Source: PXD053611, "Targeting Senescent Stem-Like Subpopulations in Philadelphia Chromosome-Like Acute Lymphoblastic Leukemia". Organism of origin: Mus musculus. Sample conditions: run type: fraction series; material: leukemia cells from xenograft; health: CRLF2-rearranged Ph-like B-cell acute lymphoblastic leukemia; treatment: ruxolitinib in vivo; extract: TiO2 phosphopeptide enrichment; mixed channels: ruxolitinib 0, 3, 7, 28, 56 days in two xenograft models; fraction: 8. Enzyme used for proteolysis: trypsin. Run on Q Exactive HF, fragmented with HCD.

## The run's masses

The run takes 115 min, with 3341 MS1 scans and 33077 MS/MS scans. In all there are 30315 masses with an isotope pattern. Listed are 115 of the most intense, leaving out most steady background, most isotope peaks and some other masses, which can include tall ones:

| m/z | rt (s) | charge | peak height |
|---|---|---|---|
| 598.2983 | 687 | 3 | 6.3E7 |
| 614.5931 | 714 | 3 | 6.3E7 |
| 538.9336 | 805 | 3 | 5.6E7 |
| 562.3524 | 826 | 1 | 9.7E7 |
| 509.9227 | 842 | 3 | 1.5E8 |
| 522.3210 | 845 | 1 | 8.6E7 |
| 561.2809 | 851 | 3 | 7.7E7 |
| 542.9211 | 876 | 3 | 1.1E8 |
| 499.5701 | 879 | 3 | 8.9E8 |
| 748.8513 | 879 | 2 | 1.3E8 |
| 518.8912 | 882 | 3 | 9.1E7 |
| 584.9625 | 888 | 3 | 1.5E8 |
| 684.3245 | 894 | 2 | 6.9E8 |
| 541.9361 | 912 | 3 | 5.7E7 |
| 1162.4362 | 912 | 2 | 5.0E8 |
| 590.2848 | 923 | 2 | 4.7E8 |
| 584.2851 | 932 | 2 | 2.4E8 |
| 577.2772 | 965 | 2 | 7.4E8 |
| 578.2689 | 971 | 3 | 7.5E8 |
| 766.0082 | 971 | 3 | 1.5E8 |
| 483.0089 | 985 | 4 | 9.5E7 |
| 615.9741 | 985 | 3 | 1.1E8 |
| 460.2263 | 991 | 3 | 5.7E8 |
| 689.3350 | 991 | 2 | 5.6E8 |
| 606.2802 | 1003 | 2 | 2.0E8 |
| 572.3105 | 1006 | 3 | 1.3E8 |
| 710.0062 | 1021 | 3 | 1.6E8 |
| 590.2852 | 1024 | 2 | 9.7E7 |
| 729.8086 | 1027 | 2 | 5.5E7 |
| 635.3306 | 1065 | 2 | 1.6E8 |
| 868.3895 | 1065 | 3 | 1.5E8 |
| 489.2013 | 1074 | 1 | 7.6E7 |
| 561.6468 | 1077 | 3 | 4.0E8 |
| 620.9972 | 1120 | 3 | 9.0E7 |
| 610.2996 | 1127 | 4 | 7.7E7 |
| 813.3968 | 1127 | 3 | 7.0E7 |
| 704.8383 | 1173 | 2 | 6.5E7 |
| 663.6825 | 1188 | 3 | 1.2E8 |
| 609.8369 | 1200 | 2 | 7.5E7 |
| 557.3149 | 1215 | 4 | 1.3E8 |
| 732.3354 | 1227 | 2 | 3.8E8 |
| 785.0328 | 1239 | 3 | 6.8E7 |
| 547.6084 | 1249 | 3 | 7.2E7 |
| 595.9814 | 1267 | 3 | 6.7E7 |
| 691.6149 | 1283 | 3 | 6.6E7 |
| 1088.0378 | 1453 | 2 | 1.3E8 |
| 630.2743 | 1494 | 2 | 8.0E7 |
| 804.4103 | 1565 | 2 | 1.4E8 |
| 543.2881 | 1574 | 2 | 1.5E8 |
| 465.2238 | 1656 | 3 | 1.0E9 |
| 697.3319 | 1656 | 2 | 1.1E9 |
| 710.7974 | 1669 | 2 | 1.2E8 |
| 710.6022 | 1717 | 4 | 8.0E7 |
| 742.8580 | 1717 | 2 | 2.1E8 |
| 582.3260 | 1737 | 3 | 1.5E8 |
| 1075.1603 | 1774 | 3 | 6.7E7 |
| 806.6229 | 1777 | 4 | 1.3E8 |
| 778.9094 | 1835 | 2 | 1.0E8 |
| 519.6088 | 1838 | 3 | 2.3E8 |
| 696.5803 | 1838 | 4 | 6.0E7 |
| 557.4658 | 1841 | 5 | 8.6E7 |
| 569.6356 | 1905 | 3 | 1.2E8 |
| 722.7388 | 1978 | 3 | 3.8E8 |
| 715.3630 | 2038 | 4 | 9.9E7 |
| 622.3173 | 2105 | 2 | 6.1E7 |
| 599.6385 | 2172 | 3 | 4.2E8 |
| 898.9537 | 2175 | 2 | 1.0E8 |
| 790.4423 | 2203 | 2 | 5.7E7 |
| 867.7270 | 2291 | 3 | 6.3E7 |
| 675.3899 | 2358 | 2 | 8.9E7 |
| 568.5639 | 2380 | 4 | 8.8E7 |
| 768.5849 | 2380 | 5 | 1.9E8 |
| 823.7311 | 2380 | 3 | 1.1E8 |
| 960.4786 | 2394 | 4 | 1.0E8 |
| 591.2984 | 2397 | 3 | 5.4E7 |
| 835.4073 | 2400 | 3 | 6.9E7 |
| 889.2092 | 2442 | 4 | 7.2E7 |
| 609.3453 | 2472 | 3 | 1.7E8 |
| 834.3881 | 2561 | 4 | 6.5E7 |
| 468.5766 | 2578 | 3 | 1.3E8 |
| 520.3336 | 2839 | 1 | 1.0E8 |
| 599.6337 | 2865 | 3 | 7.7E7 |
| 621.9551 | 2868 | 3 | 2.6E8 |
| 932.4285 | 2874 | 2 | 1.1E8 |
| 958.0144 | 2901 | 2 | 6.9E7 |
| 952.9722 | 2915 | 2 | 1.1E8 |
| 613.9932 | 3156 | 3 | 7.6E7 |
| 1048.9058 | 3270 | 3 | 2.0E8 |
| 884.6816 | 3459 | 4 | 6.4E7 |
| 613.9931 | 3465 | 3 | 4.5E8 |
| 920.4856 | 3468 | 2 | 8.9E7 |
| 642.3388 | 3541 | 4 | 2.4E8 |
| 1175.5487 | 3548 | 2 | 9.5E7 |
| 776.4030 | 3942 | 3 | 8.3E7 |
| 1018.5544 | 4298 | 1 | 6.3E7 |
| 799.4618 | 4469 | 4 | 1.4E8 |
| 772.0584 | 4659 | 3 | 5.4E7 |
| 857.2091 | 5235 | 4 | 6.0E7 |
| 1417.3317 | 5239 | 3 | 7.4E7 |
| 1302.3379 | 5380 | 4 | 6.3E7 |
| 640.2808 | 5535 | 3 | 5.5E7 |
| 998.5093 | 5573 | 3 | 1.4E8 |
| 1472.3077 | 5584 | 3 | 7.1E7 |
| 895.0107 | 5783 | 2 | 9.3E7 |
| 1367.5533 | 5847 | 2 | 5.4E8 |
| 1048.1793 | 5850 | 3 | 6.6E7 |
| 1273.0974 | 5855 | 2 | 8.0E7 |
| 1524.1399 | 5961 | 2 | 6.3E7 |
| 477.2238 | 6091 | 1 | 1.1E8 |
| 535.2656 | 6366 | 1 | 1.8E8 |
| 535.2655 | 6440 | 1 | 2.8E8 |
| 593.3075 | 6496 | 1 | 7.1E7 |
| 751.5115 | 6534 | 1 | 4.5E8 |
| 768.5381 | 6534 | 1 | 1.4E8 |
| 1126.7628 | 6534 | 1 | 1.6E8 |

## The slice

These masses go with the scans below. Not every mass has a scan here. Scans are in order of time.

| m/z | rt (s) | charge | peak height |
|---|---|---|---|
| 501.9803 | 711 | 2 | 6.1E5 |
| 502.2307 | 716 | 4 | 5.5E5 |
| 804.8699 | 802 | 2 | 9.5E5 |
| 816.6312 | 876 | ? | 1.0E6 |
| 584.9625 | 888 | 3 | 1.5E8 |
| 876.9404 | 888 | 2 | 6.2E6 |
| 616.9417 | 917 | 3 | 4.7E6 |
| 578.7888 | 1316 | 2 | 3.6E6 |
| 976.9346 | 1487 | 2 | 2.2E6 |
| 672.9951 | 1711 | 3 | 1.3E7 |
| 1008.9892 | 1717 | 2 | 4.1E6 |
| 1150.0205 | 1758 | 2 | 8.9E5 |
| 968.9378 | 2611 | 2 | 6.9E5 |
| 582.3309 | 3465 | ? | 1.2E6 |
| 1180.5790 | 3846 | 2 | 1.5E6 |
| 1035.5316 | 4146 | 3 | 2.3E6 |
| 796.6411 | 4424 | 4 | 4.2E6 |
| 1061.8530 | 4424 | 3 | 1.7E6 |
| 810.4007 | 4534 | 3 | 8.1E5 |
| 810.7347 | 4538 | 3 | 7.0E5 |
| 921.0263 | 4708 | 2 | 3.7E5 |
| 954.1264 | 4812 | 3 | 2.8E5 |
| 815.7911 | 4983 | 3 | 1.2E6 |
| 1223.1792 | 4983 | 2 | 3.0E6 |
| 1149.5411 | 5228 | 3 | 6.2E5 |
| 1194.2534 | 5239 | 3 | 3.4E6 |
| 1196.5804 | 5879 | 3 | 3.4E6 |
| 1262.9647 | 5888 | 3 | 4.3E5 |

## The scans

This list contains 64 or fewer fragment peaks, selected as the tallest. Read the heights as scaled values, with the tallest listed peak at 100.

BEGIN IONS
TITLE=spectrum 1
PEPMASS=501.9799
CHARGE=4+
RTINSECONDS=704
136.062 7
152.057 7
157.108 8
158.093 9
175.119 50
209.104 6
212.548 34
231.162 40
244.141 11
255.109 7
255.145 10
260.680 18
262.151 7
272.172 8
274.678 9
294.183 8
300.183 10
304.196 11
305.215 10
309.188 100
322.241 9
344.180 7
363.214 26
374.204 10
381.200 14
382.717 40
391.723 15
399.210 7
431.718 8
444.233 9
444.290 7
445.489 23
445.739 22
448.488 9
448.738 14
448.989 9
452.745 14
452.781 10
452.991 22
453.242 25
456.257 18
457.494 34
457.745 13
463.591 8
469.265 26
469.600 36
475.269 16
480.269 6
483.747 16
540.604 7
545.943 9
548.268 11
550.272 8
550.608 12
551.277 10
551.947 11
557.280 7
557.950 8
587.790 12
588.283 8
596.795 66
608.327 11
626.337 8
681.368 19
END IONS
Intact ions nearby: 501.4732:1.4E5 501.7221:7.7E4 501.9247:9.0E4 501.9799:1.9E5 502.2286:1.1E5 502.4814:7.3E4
Interpreted peaks: 175.119 -> y1, 262.151 -> y2, 399.210 -> y3, 626.337 -> y5, 391.723 -> y6^2, 231.162 -> b1^2, 274.678 -> b2^2, 157.108 -> y1-18, 158.093 -> y1-17, 244.141 -> y2-18, 381.200 -> y3-18, 480.269 -> y4-18, 608.327 -> y5-18, 382.717 -> y6-18^2, 483.747 -> y8-98^2, 548.268 -> y9-98^2, 596.795 -> y10-98^2, 309.188 -> b3-98^2, 305.215 -> intact tag
Proposed sequence: [TMTpro]-RSS[Phospho]PES[Phospho]DRQVHSR - 0.60; alternatively [TMTpro]-RSS[Phospho]PESDRQVHS[Phospho]R - 0.35

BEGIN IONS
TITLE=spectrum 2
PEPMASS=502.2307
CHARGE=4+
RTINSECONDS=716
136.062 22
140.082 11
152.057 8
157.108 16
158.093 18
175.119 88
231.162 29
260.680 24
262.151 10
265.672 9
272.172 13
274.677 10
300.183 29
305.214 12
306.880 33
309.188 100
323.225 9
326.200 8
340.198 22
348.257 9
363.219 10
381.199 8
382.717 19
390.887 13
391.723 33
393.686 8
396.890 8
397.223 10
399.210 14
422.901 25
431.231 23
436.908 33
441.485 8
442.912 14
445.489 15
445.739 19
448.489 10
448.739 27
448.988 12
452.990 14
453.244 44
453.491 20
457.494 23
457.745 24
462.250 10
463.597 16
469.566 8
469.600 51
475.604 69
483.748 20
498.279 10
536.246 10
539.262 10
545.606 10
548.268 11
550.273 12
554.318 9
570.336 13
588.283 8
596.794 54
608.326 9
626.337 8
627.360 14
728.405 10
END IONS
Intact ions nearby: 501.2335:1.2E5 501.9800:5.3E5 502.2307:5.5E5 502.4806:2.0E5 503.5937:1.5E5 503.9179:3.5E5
Interpreted peaks: 175.119 -> y1, 262.151 -> y2, 399.210 -> y3, 498.279 -> y4, 626.337 -> y5, 391.723 -> y6^2, 231.162 -> b1^2, 274.677 -> b2^2, 157.108 -> y1-18, 158.093 -> y1-17, 381.199 -> y3-18, 608.326 -> y5-18, 382.717 -> y6-18^2, 483.748 -> y8-98^2, 548.268 -> y9-98^2, 596.794 -> y10-98^2, 265.672 -> b2-18^2, 309.188 -> b3-98^2, 305.214 -> intact tag
Proposed sequence: [TMTpro]-RSS[Phospho]PES[Phospho]DRQVHSR isolated at M+1 - 0.95; alternatively [TMTpro]-RS[Phospho]SPES[Phospho]DRQVHSR isolated at M+1 - 0.05

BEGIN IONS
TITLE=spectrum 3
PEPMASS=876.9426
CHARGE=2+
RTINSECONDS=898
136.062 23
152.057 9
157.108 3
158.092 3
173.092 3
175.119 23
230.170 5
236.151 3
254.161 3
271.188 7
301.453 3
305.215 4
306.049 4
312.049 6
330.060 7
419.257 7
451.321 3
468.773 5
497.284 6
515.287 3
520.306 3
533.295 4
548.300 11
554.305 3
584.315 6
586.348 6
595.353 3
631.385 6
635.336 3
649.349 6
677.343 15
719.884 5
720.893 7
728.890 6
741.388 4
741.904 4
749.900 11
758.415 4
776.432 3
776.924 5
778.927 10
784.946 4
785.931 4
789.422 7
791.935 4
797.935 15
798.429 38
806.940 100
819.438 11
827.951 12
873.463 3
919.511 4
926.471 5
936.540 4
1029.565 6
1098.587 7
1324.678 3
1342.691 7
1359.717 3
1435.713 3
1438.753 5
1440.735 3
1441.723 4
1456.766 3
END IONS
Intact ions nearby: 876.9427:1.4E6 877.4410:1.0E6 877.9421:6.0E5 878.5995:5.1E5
Interpreted peaks: 175.119 -> y1, 419.257 -> b1, 548.300 -> b2, 677.343 -> b3, 873.463 -> b5, 1029.565 -> b6, 515.287 -> b6^2, 157.108 -> y1-18, 158.092 -> y1-17, 554.305 -> y9-98^2, 1098.587 -> b7-98, 1324.678 -> b9-98, 520.306 -> a2, 649.349 -> a3, 827.951 -> prec-98^2, 305.215 -> intact tag
Proposed sequence: [TMTpro]-NEEPVRS[Phospho]PERR - 0.99

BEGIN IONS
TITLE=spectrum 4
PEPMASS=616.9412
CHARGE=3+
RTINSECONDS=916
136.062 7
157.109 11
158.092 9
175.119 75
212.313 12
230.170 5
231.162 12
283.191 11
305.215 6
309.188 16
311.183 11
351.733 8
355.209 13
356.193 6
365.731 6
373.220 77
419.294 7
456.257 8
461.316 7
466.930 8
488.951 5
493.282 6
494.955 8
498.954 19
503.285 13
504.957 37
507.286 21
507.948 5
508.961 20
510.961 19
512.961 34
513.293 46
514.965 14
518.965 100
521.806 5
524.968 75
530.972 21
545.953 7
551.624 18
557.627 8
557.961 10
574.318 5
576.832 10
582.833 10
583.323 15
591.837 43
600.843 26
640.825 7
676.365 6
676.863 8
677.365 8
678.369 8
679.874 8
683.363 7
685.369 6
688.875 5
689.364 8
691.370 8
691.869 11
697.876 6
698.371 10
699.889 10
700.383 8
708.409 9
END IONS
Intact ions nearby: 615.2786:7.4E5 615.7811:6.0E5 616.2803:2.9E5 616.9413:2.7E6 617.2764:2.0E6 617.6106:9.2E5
Interpreted peaks: none made
Proposed sequence: none found

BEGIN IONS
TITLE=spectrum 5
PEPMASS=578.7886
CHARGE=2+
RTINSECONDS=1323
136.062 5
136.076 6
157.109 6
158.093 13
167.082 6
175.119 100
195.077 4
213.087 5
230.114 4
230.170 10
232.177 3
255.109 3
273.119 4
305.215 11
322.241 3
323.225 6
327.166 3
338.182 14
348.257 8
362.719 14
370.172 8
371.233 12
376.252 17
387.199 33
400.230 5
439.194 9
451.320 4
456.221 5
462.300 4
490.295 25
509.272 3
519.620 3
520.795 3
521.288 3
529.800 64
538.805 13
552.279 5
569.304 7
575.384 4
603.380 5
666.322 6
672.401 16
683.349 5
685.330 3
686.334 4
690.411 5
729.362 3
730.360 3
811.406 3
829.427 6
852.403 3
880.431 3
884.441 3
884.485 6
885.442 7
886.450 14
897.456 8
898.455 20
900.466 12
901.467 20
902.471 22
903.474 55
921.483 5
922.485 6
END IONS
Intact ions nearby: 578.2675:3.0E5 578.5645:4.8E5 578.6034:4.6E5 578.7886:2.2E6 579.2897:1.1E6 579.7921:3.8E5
Interpreted peaks: 175.119 -> y1, 387.199 -> y3, 376.252 -> b1, 490.295 -> b2, 603.380 -> b3, 157.109 -> y1-18, 158.093 -> y1-17, 273.119 -> y2-17, 370.172 -> y3-17, 456.221 -> y4-98, 569.304 -> y5-98, 683.349 -> y6-98, 672.401 -> b4-98, 884.485 -> b6-98, 348.257 -> a1, 462.300 -> a2, 575.384 -> a3, 529.800 -> prec-98^2, 213.087 -> internal PD, 305.215 -> intact tag
Proposed sequence: [TMTpro]-ANLS[Phospho]PDR - 0.55

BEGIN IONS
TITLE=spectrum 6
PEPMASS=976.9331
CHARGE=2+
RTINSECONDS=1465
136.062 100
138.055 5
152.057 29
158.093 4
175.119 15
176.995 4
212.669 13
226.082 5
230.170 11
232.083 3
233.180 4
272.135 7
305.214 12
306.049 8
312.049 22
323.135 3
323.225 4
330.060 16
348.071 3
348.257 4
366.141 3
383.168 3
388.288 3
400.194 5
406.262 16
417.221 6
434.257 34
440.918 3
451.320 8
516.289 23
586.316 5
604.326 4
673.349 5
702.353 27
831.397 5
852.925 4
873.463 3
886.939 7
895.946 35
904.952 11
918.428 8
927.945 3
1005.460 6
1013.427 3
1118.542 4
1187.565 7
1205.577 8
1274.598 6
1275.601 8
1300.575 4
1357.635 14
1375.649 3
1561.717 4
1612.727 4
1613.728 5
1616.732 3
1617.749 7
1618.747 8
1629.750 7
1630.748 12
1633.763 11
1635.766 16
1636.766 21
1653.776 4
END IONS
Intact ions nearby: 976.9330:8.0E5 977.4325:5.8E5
Interpreted peaks: 175.119 -> y1, 417.221 -> y3, 516.289 -> y4, 702.353 -> y6, 831.397 -> y7, 918.428 -> y8, 1005.460 -> y9, 1118.542 -> y10, 1205.577 -> y11, 434.257 -> b1, 158.093 -> y1-17, 272.135 -> y2-17, 400.194 -> y3-17, 1187.565 -> y11-18, 1274.598 -> y12-98, 406.262 -> a1, 927.945 -> prec-98^2, 305.214 -> intact tag, 1275.601 -> y12-98 isotope
Proposed sequence: [TMTpro]-EM[Oxidation]S[Phospho]SLSSEGEVQNR - 0.80; alternatively [TMTpro]-EM[Oxidation]SS[Phospho]LSSEGEVQNR - 0.20

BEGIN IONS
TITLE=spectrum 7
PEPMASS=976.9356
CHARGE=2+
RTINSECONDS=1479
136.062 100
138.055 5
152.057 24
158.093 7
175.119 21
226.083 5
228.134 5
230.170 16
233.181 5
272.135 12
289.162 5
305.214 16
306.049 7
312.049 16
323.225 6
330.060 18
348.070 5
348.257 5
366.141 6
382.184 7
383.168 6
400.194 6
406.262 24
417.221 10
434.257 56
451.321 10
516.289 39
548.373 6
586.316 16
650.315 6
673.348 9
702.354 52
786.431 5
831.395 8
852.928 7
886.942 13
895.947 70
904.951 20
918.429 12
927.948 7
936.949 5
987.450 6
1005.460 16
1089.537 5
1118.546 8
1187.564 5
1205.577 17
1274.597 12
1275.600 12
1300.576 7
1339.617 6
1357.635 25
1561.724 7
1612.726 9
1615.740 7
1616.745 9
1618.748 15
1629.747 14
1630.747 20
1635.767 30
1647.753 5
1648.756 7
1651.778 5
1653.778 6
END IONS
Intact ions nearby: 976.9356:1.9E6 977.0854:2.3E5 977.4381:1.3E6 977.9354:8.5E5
Interpreted peaks: 175.119 -> y1, 289.162 -> y2, 417.221 -> y3, 516.289 -> y4, 702.354 -> y6, 831.395 -> y7, 918.429 -> y8, 1005.460 -> y9, 1118.546 -> y10, 1205.577 -> y11, 434.257 -> b1, 158.093 -> y1-17, 272.135 -> y2-17, 400.194 -> y3-17, 987.450 -> y9-18, 1187.564 -> y11-18, 1274.597 -> y12-98, 650.315 -> b3-98, 406.262 -> a1, 927.948 -> prec-98^2, 305.214 -> intact tag, 1275.600 -> y12-98 isotope
Proposed sequence: [TMTpro]-EM[Oxidation]S[Phospho]SLSSEGEVQNR - 0.95

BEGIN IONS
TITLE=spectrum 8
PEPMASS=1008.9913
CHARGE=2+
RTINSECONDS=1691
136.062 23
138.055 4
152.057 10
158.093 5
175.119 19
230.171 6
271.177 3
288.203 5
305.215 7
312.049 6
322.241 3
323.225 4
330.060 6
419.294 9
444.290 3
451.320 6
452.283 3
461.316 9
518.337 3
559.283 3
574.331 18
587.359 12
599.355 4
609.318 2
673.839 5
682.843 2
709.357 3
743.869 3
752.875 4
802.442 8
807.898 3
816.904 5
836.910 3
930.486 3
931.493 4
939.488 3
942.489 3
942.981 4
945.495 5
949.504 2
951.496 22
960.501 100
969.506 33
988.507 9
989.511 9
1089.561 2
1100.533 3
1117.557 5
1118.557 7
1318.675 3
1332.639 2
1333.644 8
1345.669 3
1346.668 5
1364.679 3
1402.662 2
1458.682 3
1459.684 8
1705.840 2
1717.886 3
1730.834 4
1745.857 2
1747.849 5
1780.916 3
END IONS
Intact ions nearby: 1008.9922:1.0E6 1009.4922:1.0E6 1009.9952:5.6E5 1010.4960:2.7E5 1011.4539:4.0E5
Interpreted peaks: 175.119 -> y1, 288.203 -> y2, 574.331 -> y5, 802.442 -> y7, 931.493 -> y8, 988.507 -> y9, 1117.557 -> y10, 559.283 -> y10^2, 1332.639 -> y13, 461.316 -> b1, 518.337 -> b2, 158.093 -> y1-17, 271.177 -> y2-17, 1100.533 -> y10-17, 1458.682 -> y15-98, 587.359 -> b3-98, 1345.669 -> b11-98, 305.215 -> intact tag, 989.511 -> y9 isotope, 1118.557 -> y10 isotope
Proposed sequence: [TMTpro]-RGS[Phospho]GSAEGEVEASQLR - 0.98

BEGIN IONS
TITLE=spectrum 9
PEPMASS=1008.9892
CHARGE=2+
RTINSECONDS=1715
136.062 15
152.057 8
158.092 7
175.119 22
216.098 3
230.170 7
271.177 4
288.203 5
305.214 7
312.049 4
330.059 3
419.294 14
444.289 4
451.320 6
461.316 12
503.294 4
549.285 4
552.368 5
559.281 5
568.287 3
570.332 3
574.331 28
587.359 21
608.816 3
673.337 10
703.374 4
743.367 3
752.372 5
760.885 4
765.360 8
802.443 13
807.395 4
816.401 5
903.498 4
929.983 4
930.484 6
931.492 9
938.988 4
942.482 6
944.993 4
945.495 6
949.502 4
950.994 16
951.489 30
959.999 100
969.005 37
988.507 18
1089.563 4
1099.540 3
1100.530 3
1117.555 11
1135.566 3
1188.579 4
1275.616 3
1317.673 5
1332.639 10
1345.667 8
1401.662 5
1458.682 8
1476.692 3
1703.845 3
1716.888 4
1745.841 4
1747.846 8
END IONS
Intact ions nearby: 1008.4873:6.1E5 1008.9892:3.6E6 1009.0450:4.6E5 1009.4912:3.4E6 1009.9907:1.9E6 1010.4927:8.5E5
The same precursor as scan 8 and at about the same time. The peaks in common include that scan's y2, y5, y7, y8, y9, y10, y10^2 and y13.
Interpreted peaks: 175.119 -> y1, 288.203 -> y2, 503.294 -> y4, 574.331 -> y5, 703.374 -> y6, 802.443 -> y7, 931.492 -> y8, 988.507 -> y9, 1117.555 -> y10, 559.281 -> y10^2, 1188.579 -> y11, 1275.616 -> y12, 1332.639 -> y13, 461.316 -> b1, 158.092 -> y1-17, 271.177 -> y2-17, 1099.540 -> y10-18, 1100.530 -> y10-17, 1401.662 -> y14-98, 1458.682 -> y15-98, 587.359 -> b3-98, 608.816 -> b10-98^2, 1345.667 -> b11-98, 673.337 -> b11-98^2, 752.372 -> b13-98^2, 816.401 -> b14-98^2, 959.999 -> prec-98^2, 216.098 -> internal SQ, 305.214 -> intact tag
Proposed sequence: [TMTpro]-RGS[Phospho]GSAEGEVEASQLR - 0.99

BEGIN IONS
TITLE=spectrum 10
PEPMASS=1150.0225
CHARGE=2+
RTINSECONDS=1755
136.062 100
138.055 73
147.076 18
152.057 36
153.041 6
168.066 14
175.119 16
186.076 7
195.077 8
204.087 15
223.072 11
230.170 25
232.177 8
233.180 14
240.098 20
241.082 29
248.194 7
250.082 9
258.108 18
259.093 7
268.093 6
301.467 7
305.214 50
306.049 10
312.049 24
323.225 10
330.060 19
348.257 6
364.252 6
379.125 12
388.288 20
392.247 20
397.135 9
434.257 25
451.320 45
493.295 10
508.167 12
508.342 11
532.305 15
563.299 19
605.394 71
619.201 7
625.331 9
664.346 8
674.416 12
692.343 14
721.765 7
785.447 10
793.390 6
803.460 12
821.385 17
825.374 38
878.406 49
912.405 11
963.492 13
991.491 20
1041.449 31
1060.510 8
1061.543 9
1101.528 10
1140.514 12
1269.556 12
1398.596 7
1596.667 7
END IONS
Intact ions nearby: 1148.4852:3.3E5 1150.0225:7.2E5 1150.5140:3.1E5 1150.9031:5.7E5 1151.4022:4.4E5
Interpreted peaks: 451.320 -> y1, 508.342 -> y2, 605.394 -> y3, 392.247 -> b1, 493.295 -> b2, 825.374 -> b5, 912.405 -> b6, 1041.449 -> b7, 1140.514 -> b8, 1269.556 -> b9, 1398.596 -> b10, 674.416 -> y4-98, 803.460 -> y5-98, 1061.543 -> y7-98, 692.343 -> b4-18, 1596.667 -> b12-98, 364.252 -> a1, 625.331 -> a3, 305.214 -> intact tag
Proposed sequence: [TMTpro]-STC[Carbamidomethyl]GDSEVEEES[Phospho]PGK[TMTpro] - 0.99

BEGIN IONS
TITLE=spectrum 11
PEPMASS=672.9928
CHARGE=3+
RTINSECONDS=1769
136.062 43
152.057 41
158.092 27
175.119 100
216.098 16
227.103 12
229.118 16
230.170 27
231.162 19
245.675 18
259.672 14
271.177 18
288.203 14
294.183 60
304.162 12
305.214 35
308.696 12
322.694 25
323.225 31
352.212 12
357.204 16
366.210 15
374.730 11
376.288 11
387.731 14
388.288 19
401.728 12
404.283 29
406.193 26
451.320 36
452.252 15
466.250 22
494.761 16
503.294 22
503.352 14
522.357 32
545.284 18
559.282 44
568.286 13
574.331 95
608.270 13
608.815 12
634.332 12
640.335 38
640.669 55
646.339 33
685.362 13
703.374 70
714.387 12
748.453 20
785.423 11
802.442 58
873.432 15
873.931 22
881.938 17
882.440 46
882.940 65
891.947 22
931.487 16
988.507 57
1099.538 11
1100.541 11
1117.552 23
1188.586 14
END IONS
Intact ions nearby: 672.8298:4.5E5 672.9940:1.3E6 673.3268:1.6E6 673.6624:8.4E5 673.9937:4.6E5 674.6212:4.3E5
Same neutral mass as scan 9, at another charge. Shared peaks include scan 9's y5, y6, y7, y8, y9, y10, y10^2 and y11.
Interpreted peaks: 175.119 -> y1, 288.203 -> y2, 503.294 -> y4, 574.331 -> y5, 703.374 -> y6, 802.442 -> y7, 401.728 -> y7^2, 931.487 -> y8, 466.250 -> y8^2, 988.507 -> y9, 494.761 -> y9^2, 1117.552 -> y10, 559.282 -> y10^2, 1188.586 -> y11, 231.162 -> b1^2, 259.672 -> b2^2, 608.270 -> b9^2, 158.092 -> y1-17, 271.177 -> y2-17, 685.362 -> y6-18, 785.423 -> y7-17, 1099.538 -> y10-18, 294.183 -> b3-98^2, 322.694 -> b4-98^2, 366.210 -> b5-98^2, 406.193 -> b5-18^2, 608.815 -> b10-98^2, 640.335 -> prec-98^3, 216.098 -> internal SQ, 229.118 -> internal EV, 305.214 -> intact tag, 640.669 -> prec-98^3 isotope, 1100.541 -> y10-18 isotope
Proposed sequence: [TMTpro]-RGS[Phospho]GSAEGEVEASQLR - 0.98

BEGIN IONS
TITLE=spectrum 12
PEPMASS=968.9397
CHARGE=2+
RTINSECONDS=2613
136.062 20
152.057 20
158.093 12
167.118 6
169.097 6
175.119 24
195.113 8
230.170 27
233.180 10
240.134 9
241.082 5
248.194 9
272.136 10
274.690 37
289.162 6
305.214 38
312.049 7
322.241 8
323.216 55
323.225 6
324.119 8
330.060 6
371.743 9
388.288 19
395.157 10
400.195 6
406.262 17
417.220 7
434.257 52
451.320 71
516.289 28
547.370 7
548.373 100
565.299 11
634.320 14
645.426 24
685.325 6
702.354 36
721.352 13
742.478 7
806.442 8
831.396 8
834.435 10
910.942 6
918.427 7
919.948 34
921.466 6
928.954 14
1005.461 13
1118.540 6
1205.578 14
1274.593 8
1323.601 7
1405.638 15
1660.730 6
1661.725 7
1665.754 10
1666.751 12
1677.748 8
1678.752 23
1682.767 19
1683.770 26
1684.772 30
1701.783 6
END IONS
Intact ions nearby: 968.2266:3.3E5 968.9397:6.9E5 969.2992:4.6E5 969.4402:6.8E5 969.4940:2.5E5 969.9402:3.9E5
Against scan 7, the neutral mass is about 15.99 Da lighter. Recurring here: that scan's y3, y4, y6, y7, y8, y9, y10 and y11.
Interpreted peaks: 175.119 -> y1, 289.162 -> y2, 417.220 -> y3, 516.289 -> y4, 702.354 -> y6, 831.396 -> y7, 918.427 -> y8, 1005.461 -> y9, 1118.540 -> y10, 1205.578 -> y11, 434.257 -> b1, 565.299 -> b2, 158.093 -> y1-17, 272.136 -> y2-17, 400.195 -> y3-17, 685.325 -> y6-17, 1274.593 -> y12-98, 1405.638 -> y13-98, 634.320 -> b3-98, 721.352 -> b4-98, 834.435 -> b5-98, 921.466 -> b6-98, 1323.601 -> b10-98, 406.262 -> a1, 919.948 -> prec-98^2, 305.214 -> intact tag
Proposed sequence: [TMTpro]-EMS[Phospho]SLSSEGEVQNR - 0.95

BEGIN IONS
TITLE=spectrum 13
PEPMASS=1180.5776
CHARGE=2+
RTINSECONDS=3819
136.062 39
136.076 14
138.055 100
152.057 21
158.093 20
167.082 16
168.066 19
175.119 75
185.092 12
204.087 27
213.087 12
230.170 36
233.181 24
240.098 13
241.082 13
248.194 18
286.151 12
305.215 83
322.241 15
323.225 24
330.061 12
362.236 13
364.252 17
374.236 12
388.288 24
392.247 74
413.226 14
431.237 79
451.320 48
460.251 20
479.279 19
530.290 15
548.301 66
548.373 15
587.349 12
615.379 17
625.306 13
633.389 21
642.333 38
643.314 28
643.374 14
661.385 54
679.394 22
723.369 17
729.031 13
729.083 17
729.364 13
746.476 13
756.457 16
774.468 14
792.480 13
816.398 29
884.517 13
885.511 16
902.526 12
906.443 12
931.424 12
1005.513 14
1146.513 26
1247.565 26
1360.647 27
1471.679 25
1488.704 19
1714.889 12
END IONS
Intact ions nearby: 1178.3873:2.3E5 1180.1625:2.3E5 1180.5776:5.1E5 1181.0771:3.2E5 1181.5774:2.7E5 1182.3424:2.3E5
Interpreted peaks: 175.119 -> y1, 431.237 -> y3, 642.333 -> y5, 729.364 -> y6, 816.398 -> y7, 931.424 -> y8, 1146.513 -> y10, 392.247 -> b1, 479.279 -> b2, 679.394 -> b4, 792.480 -> b5, 158.093 -> y1-17, 286.151 -> y2-17, 413.226 -> y3-18, 625.306 -> y5-17, 548.301 -> b3-18, 661.385 -> b4-18, 774.468 -> b5-18, 902.526 -> b6-18, 364.252 -> a1, 305.215 -> intact tag
Proposed sequence: [TMTpro]-SSSLIQLT[Phospho]SQN[Deamidated]SSPNQQR - 0.90

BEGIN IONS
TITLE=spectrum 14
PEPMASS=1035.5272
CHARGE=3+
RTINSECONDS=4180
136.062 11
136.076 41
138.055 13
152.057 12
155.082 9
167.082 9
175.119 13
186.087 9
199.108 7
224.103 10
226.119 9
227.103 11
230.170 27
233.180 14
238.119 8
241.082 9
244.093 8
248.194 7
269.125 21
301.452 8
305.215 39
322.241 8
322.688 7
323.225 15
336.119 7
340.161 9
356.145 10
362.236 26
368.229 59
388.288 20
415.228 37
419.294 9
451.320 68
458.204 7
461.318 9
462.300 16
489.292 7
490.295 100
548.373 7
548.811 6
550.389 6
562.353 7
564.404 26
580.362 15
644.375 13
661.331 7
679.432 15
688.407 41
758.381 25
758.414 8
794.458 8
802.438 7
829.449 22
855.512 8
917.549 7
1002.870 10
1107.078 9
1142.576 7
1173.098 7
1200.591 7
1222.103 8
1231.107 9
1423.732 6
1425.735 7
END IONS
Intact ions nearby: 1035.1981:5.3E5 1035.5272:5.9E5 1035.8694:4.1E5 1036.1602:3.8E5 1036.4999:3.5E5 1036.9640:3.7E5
Interpreted peaks: 451.320 -> y1, 564.404 -> y2, 679.432 -> y3, 794.458 -> y4, 461.318 -> b1, 688.407 -> b4-18, 244.093 -> internal EGG, 136.076 -> Imm-Y, 305.215 -> intact tag
Proposed sequence: [TMTpro]-RGTSPRPPEGGLGYS[Phospho]QLGDDDLK[TMTpro] isolated at M+1 - 0.30; alternatively [TMTpro]-RGTS[Phospho]PRPPEGGLGYSQLGDDDLK[TMTpro] isolated at M+1 - 0.15; alternatively [TMTpro]-RGTS[Phospho]PRPPEGGLGYSQ[Deamidated]LGDDDLK[TMTpro] - 0.15

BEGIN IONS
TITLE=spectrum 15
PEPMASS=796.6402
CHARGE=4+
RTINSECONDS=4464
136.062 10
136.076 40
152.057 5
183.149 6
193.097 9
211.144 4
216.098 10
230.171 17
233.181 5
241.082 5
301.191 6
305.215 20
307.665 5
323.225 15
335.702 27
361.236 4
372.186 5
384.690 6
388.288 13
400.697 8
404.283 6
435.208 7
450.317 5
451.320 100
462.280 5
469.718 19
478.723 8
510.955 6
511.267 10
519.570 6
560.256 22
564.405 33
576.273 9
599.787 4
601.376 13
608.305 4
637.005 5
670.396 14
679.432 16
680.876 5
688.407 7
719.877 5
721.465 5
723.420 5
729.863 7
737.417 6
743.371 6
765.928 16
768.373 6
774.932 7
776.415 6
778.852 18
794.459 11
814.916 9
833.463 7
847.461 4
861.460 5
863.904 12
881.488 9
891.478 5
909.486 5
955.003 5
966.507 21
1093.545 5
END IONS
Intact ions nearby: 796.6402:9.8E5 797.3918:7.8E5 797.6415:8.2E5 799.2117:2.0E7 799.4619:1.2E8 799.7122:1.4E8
Interpreted peaks: 451.320 -> y1, 564.405 -> y2, 679.432 -> y3, 794.459 -> y4, 909.486 -> y5, 966.507 -> y6, 560.256 -> b6^2, 778.852 -> b11^2, 519.570 -> b11^3, 863.904 -> b13^2, 576.273 -> b13^3, 891.478 -> y5-18, 601.376 -> b3-98, 301.191 -> b3-98^2, 768.373 -> b4-98, 384.690 -> b4-98^2, 511.267 -> b6-98^2, 729.863 -> b11-98^2, 814.916 -> b13-98^2, 216.098 -> internal SQ, 136.076 -> Imm-Y, 305.215 -> intact tag
Proposed sequence: [TMTpro]-RGT[Phospho]S[Phospho]PRPPEGGLGYSQLGDDDLK[TMTpro] - 0.99

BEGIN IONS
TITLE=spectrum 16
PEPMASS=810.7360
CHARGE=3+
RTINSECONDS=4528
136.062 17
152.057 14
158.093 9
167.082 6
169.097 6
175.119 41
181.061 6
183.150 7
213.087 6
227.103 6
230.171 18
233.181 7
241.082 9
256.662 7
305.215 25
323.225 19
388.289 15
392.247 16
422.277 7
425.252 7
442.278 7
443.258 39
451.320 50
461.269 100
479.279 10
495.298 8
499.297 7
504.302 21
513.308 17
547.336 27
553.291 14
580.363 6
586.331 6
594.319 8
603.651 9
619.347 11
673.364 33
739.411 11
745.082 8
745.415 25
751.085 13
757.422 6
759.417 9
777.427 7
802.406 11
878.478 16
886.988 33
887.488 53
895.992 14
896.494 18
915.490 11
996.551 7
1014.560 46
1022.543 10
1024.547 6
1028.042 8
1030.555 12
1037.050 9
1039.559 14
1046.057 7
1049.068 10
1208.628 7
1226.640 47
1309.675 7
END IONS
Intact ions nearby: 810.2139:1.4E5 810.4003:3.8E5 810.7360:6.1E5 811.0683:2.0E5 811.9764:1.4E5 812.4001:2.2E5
Interpreted peaks: 175.119 -> y1, 442.278 -> y4, 499.297 -> y5, 586.331 -> y6, 673.364 -> y7, 802.406 -> y8, 915.490 -> y9, 1014.560 -> y10, 1226.640 -> y12, 392.247 -> b1, 1022.543 -> b6, 158.093 -> y1-17, 425.252 -> y4-17, 996.551 -> y10-18, 1208.628 -> y12-18, 1309.675 -> y13-98, 886.988 -> y17-98^2, 461.269 -> b2-98, 553.291 -> b7-98^2, 169.097 -> internal PA, 213.087 -> internal PD, 305.215 -> intact tag, 887.488 -> y17-98^2 isotope
Proposed sequence: [TMTpro]-SS[Phospho]PPLRT[Phospho]PDVLESSGPAVR isolated at M+1 - 0.99

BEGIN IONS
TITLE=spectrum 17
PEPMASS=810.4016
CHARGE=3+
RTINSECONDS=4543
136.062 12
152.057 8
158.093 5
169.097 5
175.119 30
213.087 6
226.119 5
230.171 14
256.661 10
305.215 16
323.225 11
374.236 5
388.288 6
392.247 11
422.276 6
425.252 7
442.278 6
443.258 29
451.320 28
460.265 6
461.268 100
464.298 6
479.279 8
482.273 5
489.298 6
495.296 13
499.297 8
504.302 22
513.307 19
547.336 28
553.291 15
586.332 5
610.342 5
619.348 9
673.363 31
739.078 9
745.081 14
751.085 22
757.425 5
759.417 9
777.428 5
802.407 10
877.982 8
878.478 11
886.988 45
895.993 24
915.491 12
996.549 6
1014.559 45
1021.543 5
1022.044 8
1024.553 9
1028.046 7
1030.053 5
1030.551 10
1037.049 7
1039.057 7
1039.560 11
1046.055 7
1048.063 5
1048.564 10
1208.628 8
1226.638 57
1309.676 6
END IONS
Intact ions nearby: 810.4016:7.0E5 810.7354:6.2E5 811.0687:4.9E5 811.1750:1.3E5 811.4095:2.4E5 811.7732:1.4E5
Interpreted peaks: 175.119 -> y1, 442.278 -> y4, 499.297 -> y5, 586.332 -> y6, 673.363 -> y7, 802.407 -> y8, 915.491 -> y9, 1014.559 -> y10, 1226.638 -> y12, 392.247 -> b1, 158.093 -> y1-17, 425.252 -> y4-17, 482.273 -> y5-17, 996.549 -> y10-18, 1208.628 -> y12-18, 1309.676 -> y13-98, 886.988 -> y17-98^2, 461.268 -> b2-98, 553.291 -> b7-98^2, 169.097 -> internal PA, 213.087 -> internal PD, 226.119 -> internal GPA, 464.298 -> internal PPLR, 305.215 -> intact tag
Proposed sequence: [TMTpro]-SS[Phospho]PPLRT[Phospho]PDVLESSGPAVR - 0.98

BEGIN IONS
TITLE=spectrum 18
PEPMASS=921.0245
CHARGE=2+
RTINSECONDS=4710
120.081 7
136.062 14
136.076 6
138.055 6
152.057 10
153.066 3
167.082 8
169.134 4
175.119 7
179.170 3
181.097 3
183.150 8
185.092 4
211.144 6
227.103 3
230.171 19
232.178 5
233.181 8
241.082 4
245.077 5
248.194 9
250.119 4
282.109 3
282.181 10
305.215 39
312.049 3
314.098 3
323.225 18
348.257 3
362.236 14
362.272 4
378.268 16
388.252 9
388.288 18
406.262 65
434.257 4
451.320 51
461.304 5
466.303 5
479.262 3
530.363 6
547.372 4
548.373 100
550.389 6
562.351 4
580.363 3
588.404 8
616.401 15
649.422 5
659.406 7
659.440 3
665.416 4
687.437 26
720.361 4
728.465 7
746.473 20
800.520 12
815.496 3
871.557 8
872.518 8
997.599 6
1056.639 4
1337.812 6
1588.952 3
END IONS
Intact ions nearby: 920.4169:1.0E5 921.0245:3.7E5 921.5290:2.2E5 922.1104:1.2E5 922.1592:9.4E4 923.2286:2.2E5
Interpreted peaks: 451.320 -> y1, 548.373 -> y2, 649.422 -> y3, 746.473 -> y4, 687.437 -> b4, 800.520 -> b5, 871.557 -> b6, 530.363 -> y2-18, 728.465 -> y4-18, 815.496 -> y5-98, 872.518 -> y6-98, 1056.639 -> y8-98, 997.599 -> b8-98, 348.257 -> a1, 659.440 -> a4, 305.215 -> intact tag
Proposed sequence: [TMTpro]-APLTLAGS[Phospho]PTPK[TMTpro] - 0.99

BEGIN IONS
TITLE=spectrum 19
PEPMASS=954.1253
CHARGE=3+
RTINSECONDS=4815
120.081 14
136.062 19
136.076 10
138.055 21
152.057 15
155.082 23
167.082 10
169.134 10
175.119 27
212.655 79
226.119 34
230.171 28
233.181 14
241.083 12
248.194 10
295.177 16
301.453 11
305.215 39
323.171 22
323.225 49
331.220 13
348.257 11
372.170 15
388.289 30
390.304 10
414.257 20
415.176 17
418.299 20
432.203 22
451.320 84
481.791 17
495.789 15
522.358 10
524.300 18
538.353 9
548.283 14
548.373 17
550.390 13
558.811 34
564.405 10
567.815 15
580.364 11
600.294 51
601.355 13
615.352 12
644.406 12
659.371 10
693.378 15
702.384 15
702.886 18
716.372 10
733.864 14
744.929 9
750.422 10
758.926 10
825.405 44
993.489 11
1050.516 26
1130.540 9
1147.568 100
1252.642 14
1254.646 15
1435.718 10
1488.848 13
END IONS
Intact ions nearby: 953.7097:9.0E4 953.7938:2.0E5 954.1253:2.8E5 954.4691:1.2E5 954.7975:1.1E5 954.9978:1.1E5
Interpreted peaks: 175.119 -> y1, 432.203 -> y3, 600.294 -> y5, 825.405 -> y7, 993.489 -> y9, 1050.516 -> y10, 1147.568 -> y11, 418.299 -> b1, 331.220 -> b3^2, 1130.540 -> b18^2, 415.176 -> y3-17, 644.406 -> b3-17, 414.257 -> b5-98^2, 495.789 -> b6-98^2, 524.300 -> b7-98^2, 567.815 -> b8-98^2, 390.304 -> a1, 226.119 -> internal GPA, 323.171 -> internal PQP, 548.283 -> internal PGPAPQ, 136.076 -> Imm-Y, 305.215 -> intact tag
Proposed sequence: [TMTpro]-LSRPS[Phospho]YGSISS[Phospho]LPGPAPQPAPC[Carbamidomethyl]R isolated at M+1 - 0.55; alternatively [TMTpro]-LSRPS[Phospho]YGSIS[Phospho]SLPGPAPQPAPC[Carbamidomethyl]R isolated at M+1 - 0.40

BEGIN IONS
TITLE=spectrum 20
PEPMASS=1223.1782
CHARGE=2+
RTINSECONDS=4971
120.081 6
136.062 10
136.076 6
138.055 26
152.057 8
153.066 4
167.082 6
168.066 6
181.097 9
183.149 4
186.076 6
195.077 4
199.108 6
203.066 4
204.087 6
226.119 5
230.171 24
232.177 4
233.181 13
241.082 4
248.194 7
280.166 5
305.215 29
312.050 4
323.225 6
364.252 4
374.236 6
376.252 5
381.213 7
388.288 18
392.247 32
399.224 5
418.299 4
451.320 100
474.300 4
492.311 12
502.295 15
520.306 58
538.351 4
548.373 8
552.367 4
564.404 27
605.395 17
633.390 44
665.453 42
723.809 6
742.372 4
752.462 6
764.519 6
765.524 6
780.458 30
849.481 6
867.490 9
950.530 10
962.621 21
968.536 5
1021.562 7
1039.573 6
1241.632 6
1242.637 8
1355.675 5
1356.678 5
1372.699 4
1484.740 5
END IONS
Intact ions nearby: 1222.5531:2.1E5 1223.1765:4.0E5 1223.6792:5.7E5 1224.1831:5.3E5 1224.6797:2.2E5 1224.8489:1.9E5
Interpreted peaks: 451.320 -> y1, 564.404 -> y2, 665.453 -> y3, 764.519 -> y4, 962.621 -> y6, 392.247 -> b1, 520.306 -> b2, 633.390 -> b3, 780.458 -> b4, 867.490 -> b5, 968.536 -> b6, 1039.573 -> b7, 1241.632 -> b9, 1355.675 -> b10, 502.295 -> b2-18, 849.481 -> b5-18, 950.530 -> b6-18, 1021.562 -> b7-18, 364.252 -> a1, 492.311 -> a2, 605.395 -> a3, 752.462 -> a4, 181.097 -> internal PT-18, 199.108 -> internal PT, 203.066 -> internal SD, 226.119 -> internal QP, 399.224 -> internal PTVT, 120.081 -> Imm-F, 305.215 -> intact tag, 1242.637 -> b9 isotope, 1356.678 -> b10 isotope
Proposed sequence: [TMTpro]-SQIFSTASDNQPTVTIK[TMTpro] - 0.99

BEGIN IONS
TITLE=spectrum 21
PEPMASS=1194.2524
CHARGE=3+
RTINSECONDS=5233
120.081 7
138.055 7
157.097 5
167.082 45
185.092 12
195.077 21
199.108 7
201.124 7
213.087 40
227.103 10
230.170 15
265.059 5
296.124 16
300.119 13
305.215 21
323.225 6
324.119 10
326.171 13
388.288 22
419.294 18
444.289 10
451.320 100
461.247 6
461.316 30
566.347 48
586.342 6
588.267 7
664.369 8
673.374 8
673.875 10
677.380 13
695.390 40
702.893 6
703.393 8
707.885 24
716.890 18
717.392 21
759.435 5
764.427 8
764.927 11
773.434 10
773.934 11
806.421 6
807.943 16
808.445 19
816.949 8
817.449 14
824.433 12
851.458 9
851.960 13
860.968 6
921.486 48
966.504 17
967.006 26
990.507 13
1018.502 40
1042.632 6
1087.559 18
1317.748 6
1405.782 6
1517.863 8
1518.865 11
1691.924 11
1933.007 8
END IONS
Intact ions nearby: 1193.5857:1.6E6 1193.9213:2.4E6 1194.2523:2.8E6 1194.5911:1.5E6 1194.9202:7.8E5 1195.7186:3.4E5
Interpreted peaks: 451.320 -> y1, 566.347 -> y2, 695.390 -> y3, 824.433 -> y4, 921.486 -> y5, 461.247 -> y5^2, 461.316 -> b1, 586.342 -> b8^2, 673.374 -> b10^2, 716.890 -> b11^2, 773.434 -> b12^2, 816.949 -> b13^2, 966.504 -> b16^2, 677.380 -> y3-18, 806.421 -> y4-18, 990.507 -> y6-98, 1087.559 -> y7-98, 664.369 -> b10-18^2, 707.885 -> b11-18^2, 764.427 -> b12-18^2, 807.943 -> b13-18^2, 851.458 -> b14-18^2, 157.097 -> internal PS-28, 167.082 -> internal PS-18, 185.092 -> internal PS, 199.108 -> internal PE-28, 201.124 -> internal SL, 213.087 -> internal PD, 227.103 -> internal PE, 265.059 -> internal PS[Phospho], 300.119 -> internal SPD, 326.171 -> internal PDI, 588.267 -> internal PDIFD, 120.081 -> Imm-F, 305.215 -> intact tag, 673.875 -> b10^2 isotope, 717.392 -> b11^2 isotope, 764.927 -> b12-18^2 isotope, 773.934 -> b12^2 isotope, 808.445 -> b13-18^2 isotope, 817.449 -> b13^2 isotope, 851.960 -> b14-18^2 isotope, 967.006 -> b16^2 isotope
Proposed sequence: [TMTpro]-RPPSQSLTSSSLSSPDIFDSPS[Phospho]PEEDK[TMTpro] isolated at M+2 - 0.95

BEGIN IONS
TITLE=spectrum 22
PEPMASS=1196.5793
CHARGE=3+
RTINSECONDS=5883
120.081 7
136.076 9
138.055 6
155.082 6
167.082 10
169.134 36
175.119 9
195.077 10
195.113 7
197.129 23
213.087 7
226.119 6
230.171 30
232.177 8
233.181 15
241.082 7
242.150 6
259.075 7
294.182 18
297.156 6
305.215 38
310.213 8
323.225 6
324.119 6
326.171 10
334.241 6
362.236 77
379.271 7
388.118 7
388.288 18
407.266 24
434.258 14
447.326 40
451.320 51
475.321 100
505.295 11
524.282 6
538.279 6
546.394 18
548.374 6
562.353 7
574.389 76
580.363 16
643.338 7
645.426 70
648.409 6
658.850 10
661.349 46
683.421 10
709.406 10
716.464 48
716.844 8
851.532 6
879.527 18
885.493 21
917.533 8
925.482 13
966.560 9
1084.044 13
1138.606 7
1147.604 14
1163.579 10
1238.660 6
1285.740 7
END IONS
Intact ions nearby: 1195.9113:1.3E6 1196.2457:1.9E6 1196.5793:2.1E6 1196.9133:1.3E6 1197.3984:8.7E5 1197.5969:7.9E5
Interpreted peaks: 451.320 -> y1, 580.363 -> y2, 709.406 -> y3, 925.482 -> y5, 362.236 -> b1, 475.321 -> b2, 574.389 -> b3, 645.426 -> b4, 716.464 -> b5, 879.527 -> b6, 966.560 -> b7, 1138.606 -> b9, 562.353 -> y2-18, 334.241 -> a1, 447.326 -> a2, 546.394 -> a3, 851.532 -> a6, 242.150 -> internal VAA, 136.076 -> Imm-Y, 305.215 -> intact tag
Proposed sequence: [TMTpro]-GLVAAYSGDS[Phospho]DNEEELVERLESEEEK[TMTpro] isolated at M+2 - 0.80; alternatively [TMTpro]-GLVAAYSGDS[Phospho]DN[Deamidated]EEELVERLESEEEK[TMTpro] isolated at M+1 - 0.05

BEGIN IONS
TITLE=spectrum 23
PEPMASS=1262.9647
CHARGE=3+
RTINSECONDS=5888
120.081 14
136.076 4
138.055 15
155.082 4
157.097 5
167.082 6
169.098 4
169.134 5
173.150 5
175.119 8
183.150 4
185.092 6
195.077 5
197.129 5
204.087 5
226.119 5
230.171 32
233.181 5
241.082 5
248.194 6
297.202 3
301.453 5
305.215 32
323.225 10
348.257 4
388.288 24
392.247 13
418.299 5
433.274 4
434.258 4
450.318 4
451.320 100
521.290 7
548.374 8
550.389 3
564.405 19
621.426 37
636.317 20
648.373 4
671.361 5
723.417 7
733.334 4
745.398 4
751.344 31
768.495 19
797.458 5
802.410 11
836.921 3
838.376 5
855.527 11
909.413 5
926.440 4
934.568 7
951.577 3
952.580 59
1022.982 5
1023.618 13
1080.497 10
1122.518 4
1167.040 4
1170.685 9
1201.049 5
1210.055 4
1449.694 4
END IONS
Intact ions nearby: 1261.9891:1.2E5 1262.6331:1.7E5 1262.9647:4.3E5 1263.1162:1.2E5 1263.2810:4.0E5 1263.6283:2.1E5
Interpreted peaks: 451.320 -> y1, 564.405 -> y2, 621.426 -> y3, 768.495 -> y4, 855.527 -> y5, 952.580 -> y6, 1023.618 -> y7, 1170.685 -> y8, 392.247 -> b1, 521.290 -> b2, 636.317 -> b3, 751.344 -> b4, 838.376 -> b5, 909.413 -> b6, 671.361 -> b7^2, 802.410 -> b9^2, 934.568 -> y6-18, 733.334 -> b4-18, 836.921 -> b10-98^2, 1022.982 -> b13-98^2, 1080.497 -> b14-98^2, 1210.055 -> b17-98^2, 157.097 -> internal PS-28, 167.082 -> internal PS-18, 169.098 -> internal AP, 185.092 -> internal PS, 120.081 -> Imm-F, 305.215 -> intact tag
Proposed sequence: [TMTpro]-SEDDSAK[TMTpro]FDS[Phospho]NEEDTASVFAPSFGLK[TMTpro] isolated at M+1 - 0.90

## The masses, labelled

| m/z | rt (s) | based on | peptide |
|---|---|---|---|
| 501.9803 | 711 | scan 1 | [TMTpro]-RSS[Phospho]PES[Phospho]DRQVHSR (site uncertain) |
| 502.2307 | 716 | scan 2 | [TMTpro]-RSS[Phospho]PES[Phospho]DRQVHSR isolated at M+1 (site uncertain) |
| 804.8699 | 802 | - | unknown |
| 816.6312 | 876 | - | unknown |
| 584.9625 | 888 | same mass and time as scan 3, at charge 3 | [TMTpro]-NEEPVRS[Phospho]PERR |
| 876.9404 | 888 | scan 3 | [TMTpro]-NEEPVRS[Phospho]PERR |
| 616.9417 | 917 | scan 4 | unknown |
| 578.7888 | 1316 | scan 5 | [TMTpro]-ANLS[Phospho]PDR (uncertain) |
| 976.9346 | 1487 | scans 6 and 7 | [TMTpro]-EM[Oxidation]S[Phospho]SLSSEGEVQNR |
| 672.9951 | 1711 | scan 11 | [TMTpro]-RGS[Phospho]GSAEGEVEASQLR |
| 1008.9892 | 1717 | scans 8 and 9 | [TMTpro]-RGS[Phospho]GSAEGEVEASQLR |
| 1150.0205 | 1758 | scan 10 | [TMTpro]-STC[Carbamidomethyl]GDSEVEEES[Phospho]PGK[TMTpro] |
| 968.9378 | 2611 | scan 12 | [TMTpro]-EMS[Phospho]SLSSEGEVQNR |
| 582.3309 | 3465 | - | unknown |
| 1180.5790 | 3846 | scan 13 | [TMTpro]-SSSLIQLT[Phospho]SQN[Deamidated]SSPNQQR |
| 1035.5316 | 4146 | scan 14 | [TMTpro]-RGTSPRPPEGGLGYS[Phospho]QLGDDDLK[TMTpro] isolated at M+1 (only a guess) |
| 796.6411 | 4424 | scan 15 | [TMTpro]-RGT[Phospho]S[Phospho]PRPPEGGLGYSQLGDDDLK[TMTpro] |
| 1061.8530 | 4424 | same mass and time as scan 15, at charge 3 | [TMTpro]-RGT[Phospho]S[Phospho]PRPPEGGLGYSQLGDDDLK[TMTpro] |
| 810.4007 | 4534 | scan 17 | [TMTpro]-SS[Phospho]PPLRT[Phospho]PDVLESSGPAVR |
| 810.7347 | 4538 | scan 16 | [TMTpro]-SS[Phospho]PPLRT[Phospho]PDVLESSGPAVR isolated at M+1 |
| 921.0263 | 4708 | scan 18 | [TMTpro]-APLTLAGS[Phospho]PTPK[TMTpro] |
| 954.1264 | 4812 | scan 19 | [TMTpro]-LSRPS[Phospho]YGSISS[Phospho]LPGPAPQPAPC[Carbamidomethyl]R isolated at M+1 (site uncertain) |
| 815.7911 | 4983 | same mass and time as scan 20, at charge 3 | [TMTpro]-SQIFSTASDNQPTVTIK[TMTpro] |
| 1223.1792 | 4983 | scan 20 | [TMTpro]-SQIFSTASDNQPTVTIK[TMTpro] |
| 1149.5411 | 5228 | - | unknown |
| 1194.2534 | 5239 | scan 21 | [TMTpro]-RPPSQSLTSSSLSSPDIFDSPS[Phospho]PEEDK[TMTpro] isolated at M+2 |
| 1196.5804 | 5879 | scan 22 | [TMTpro]-GLVAAYSGDS[Phospho]DNEEELVERLESEEEK[TMTpro] isolated at M+2 (uncertain) |
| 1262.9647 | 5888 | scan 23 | [TMTpro]-SEDDSAK[TMTpro]FDS[Phospho]NEEDTASVFAPSFGLK[TMTpro] isolated at M+1 |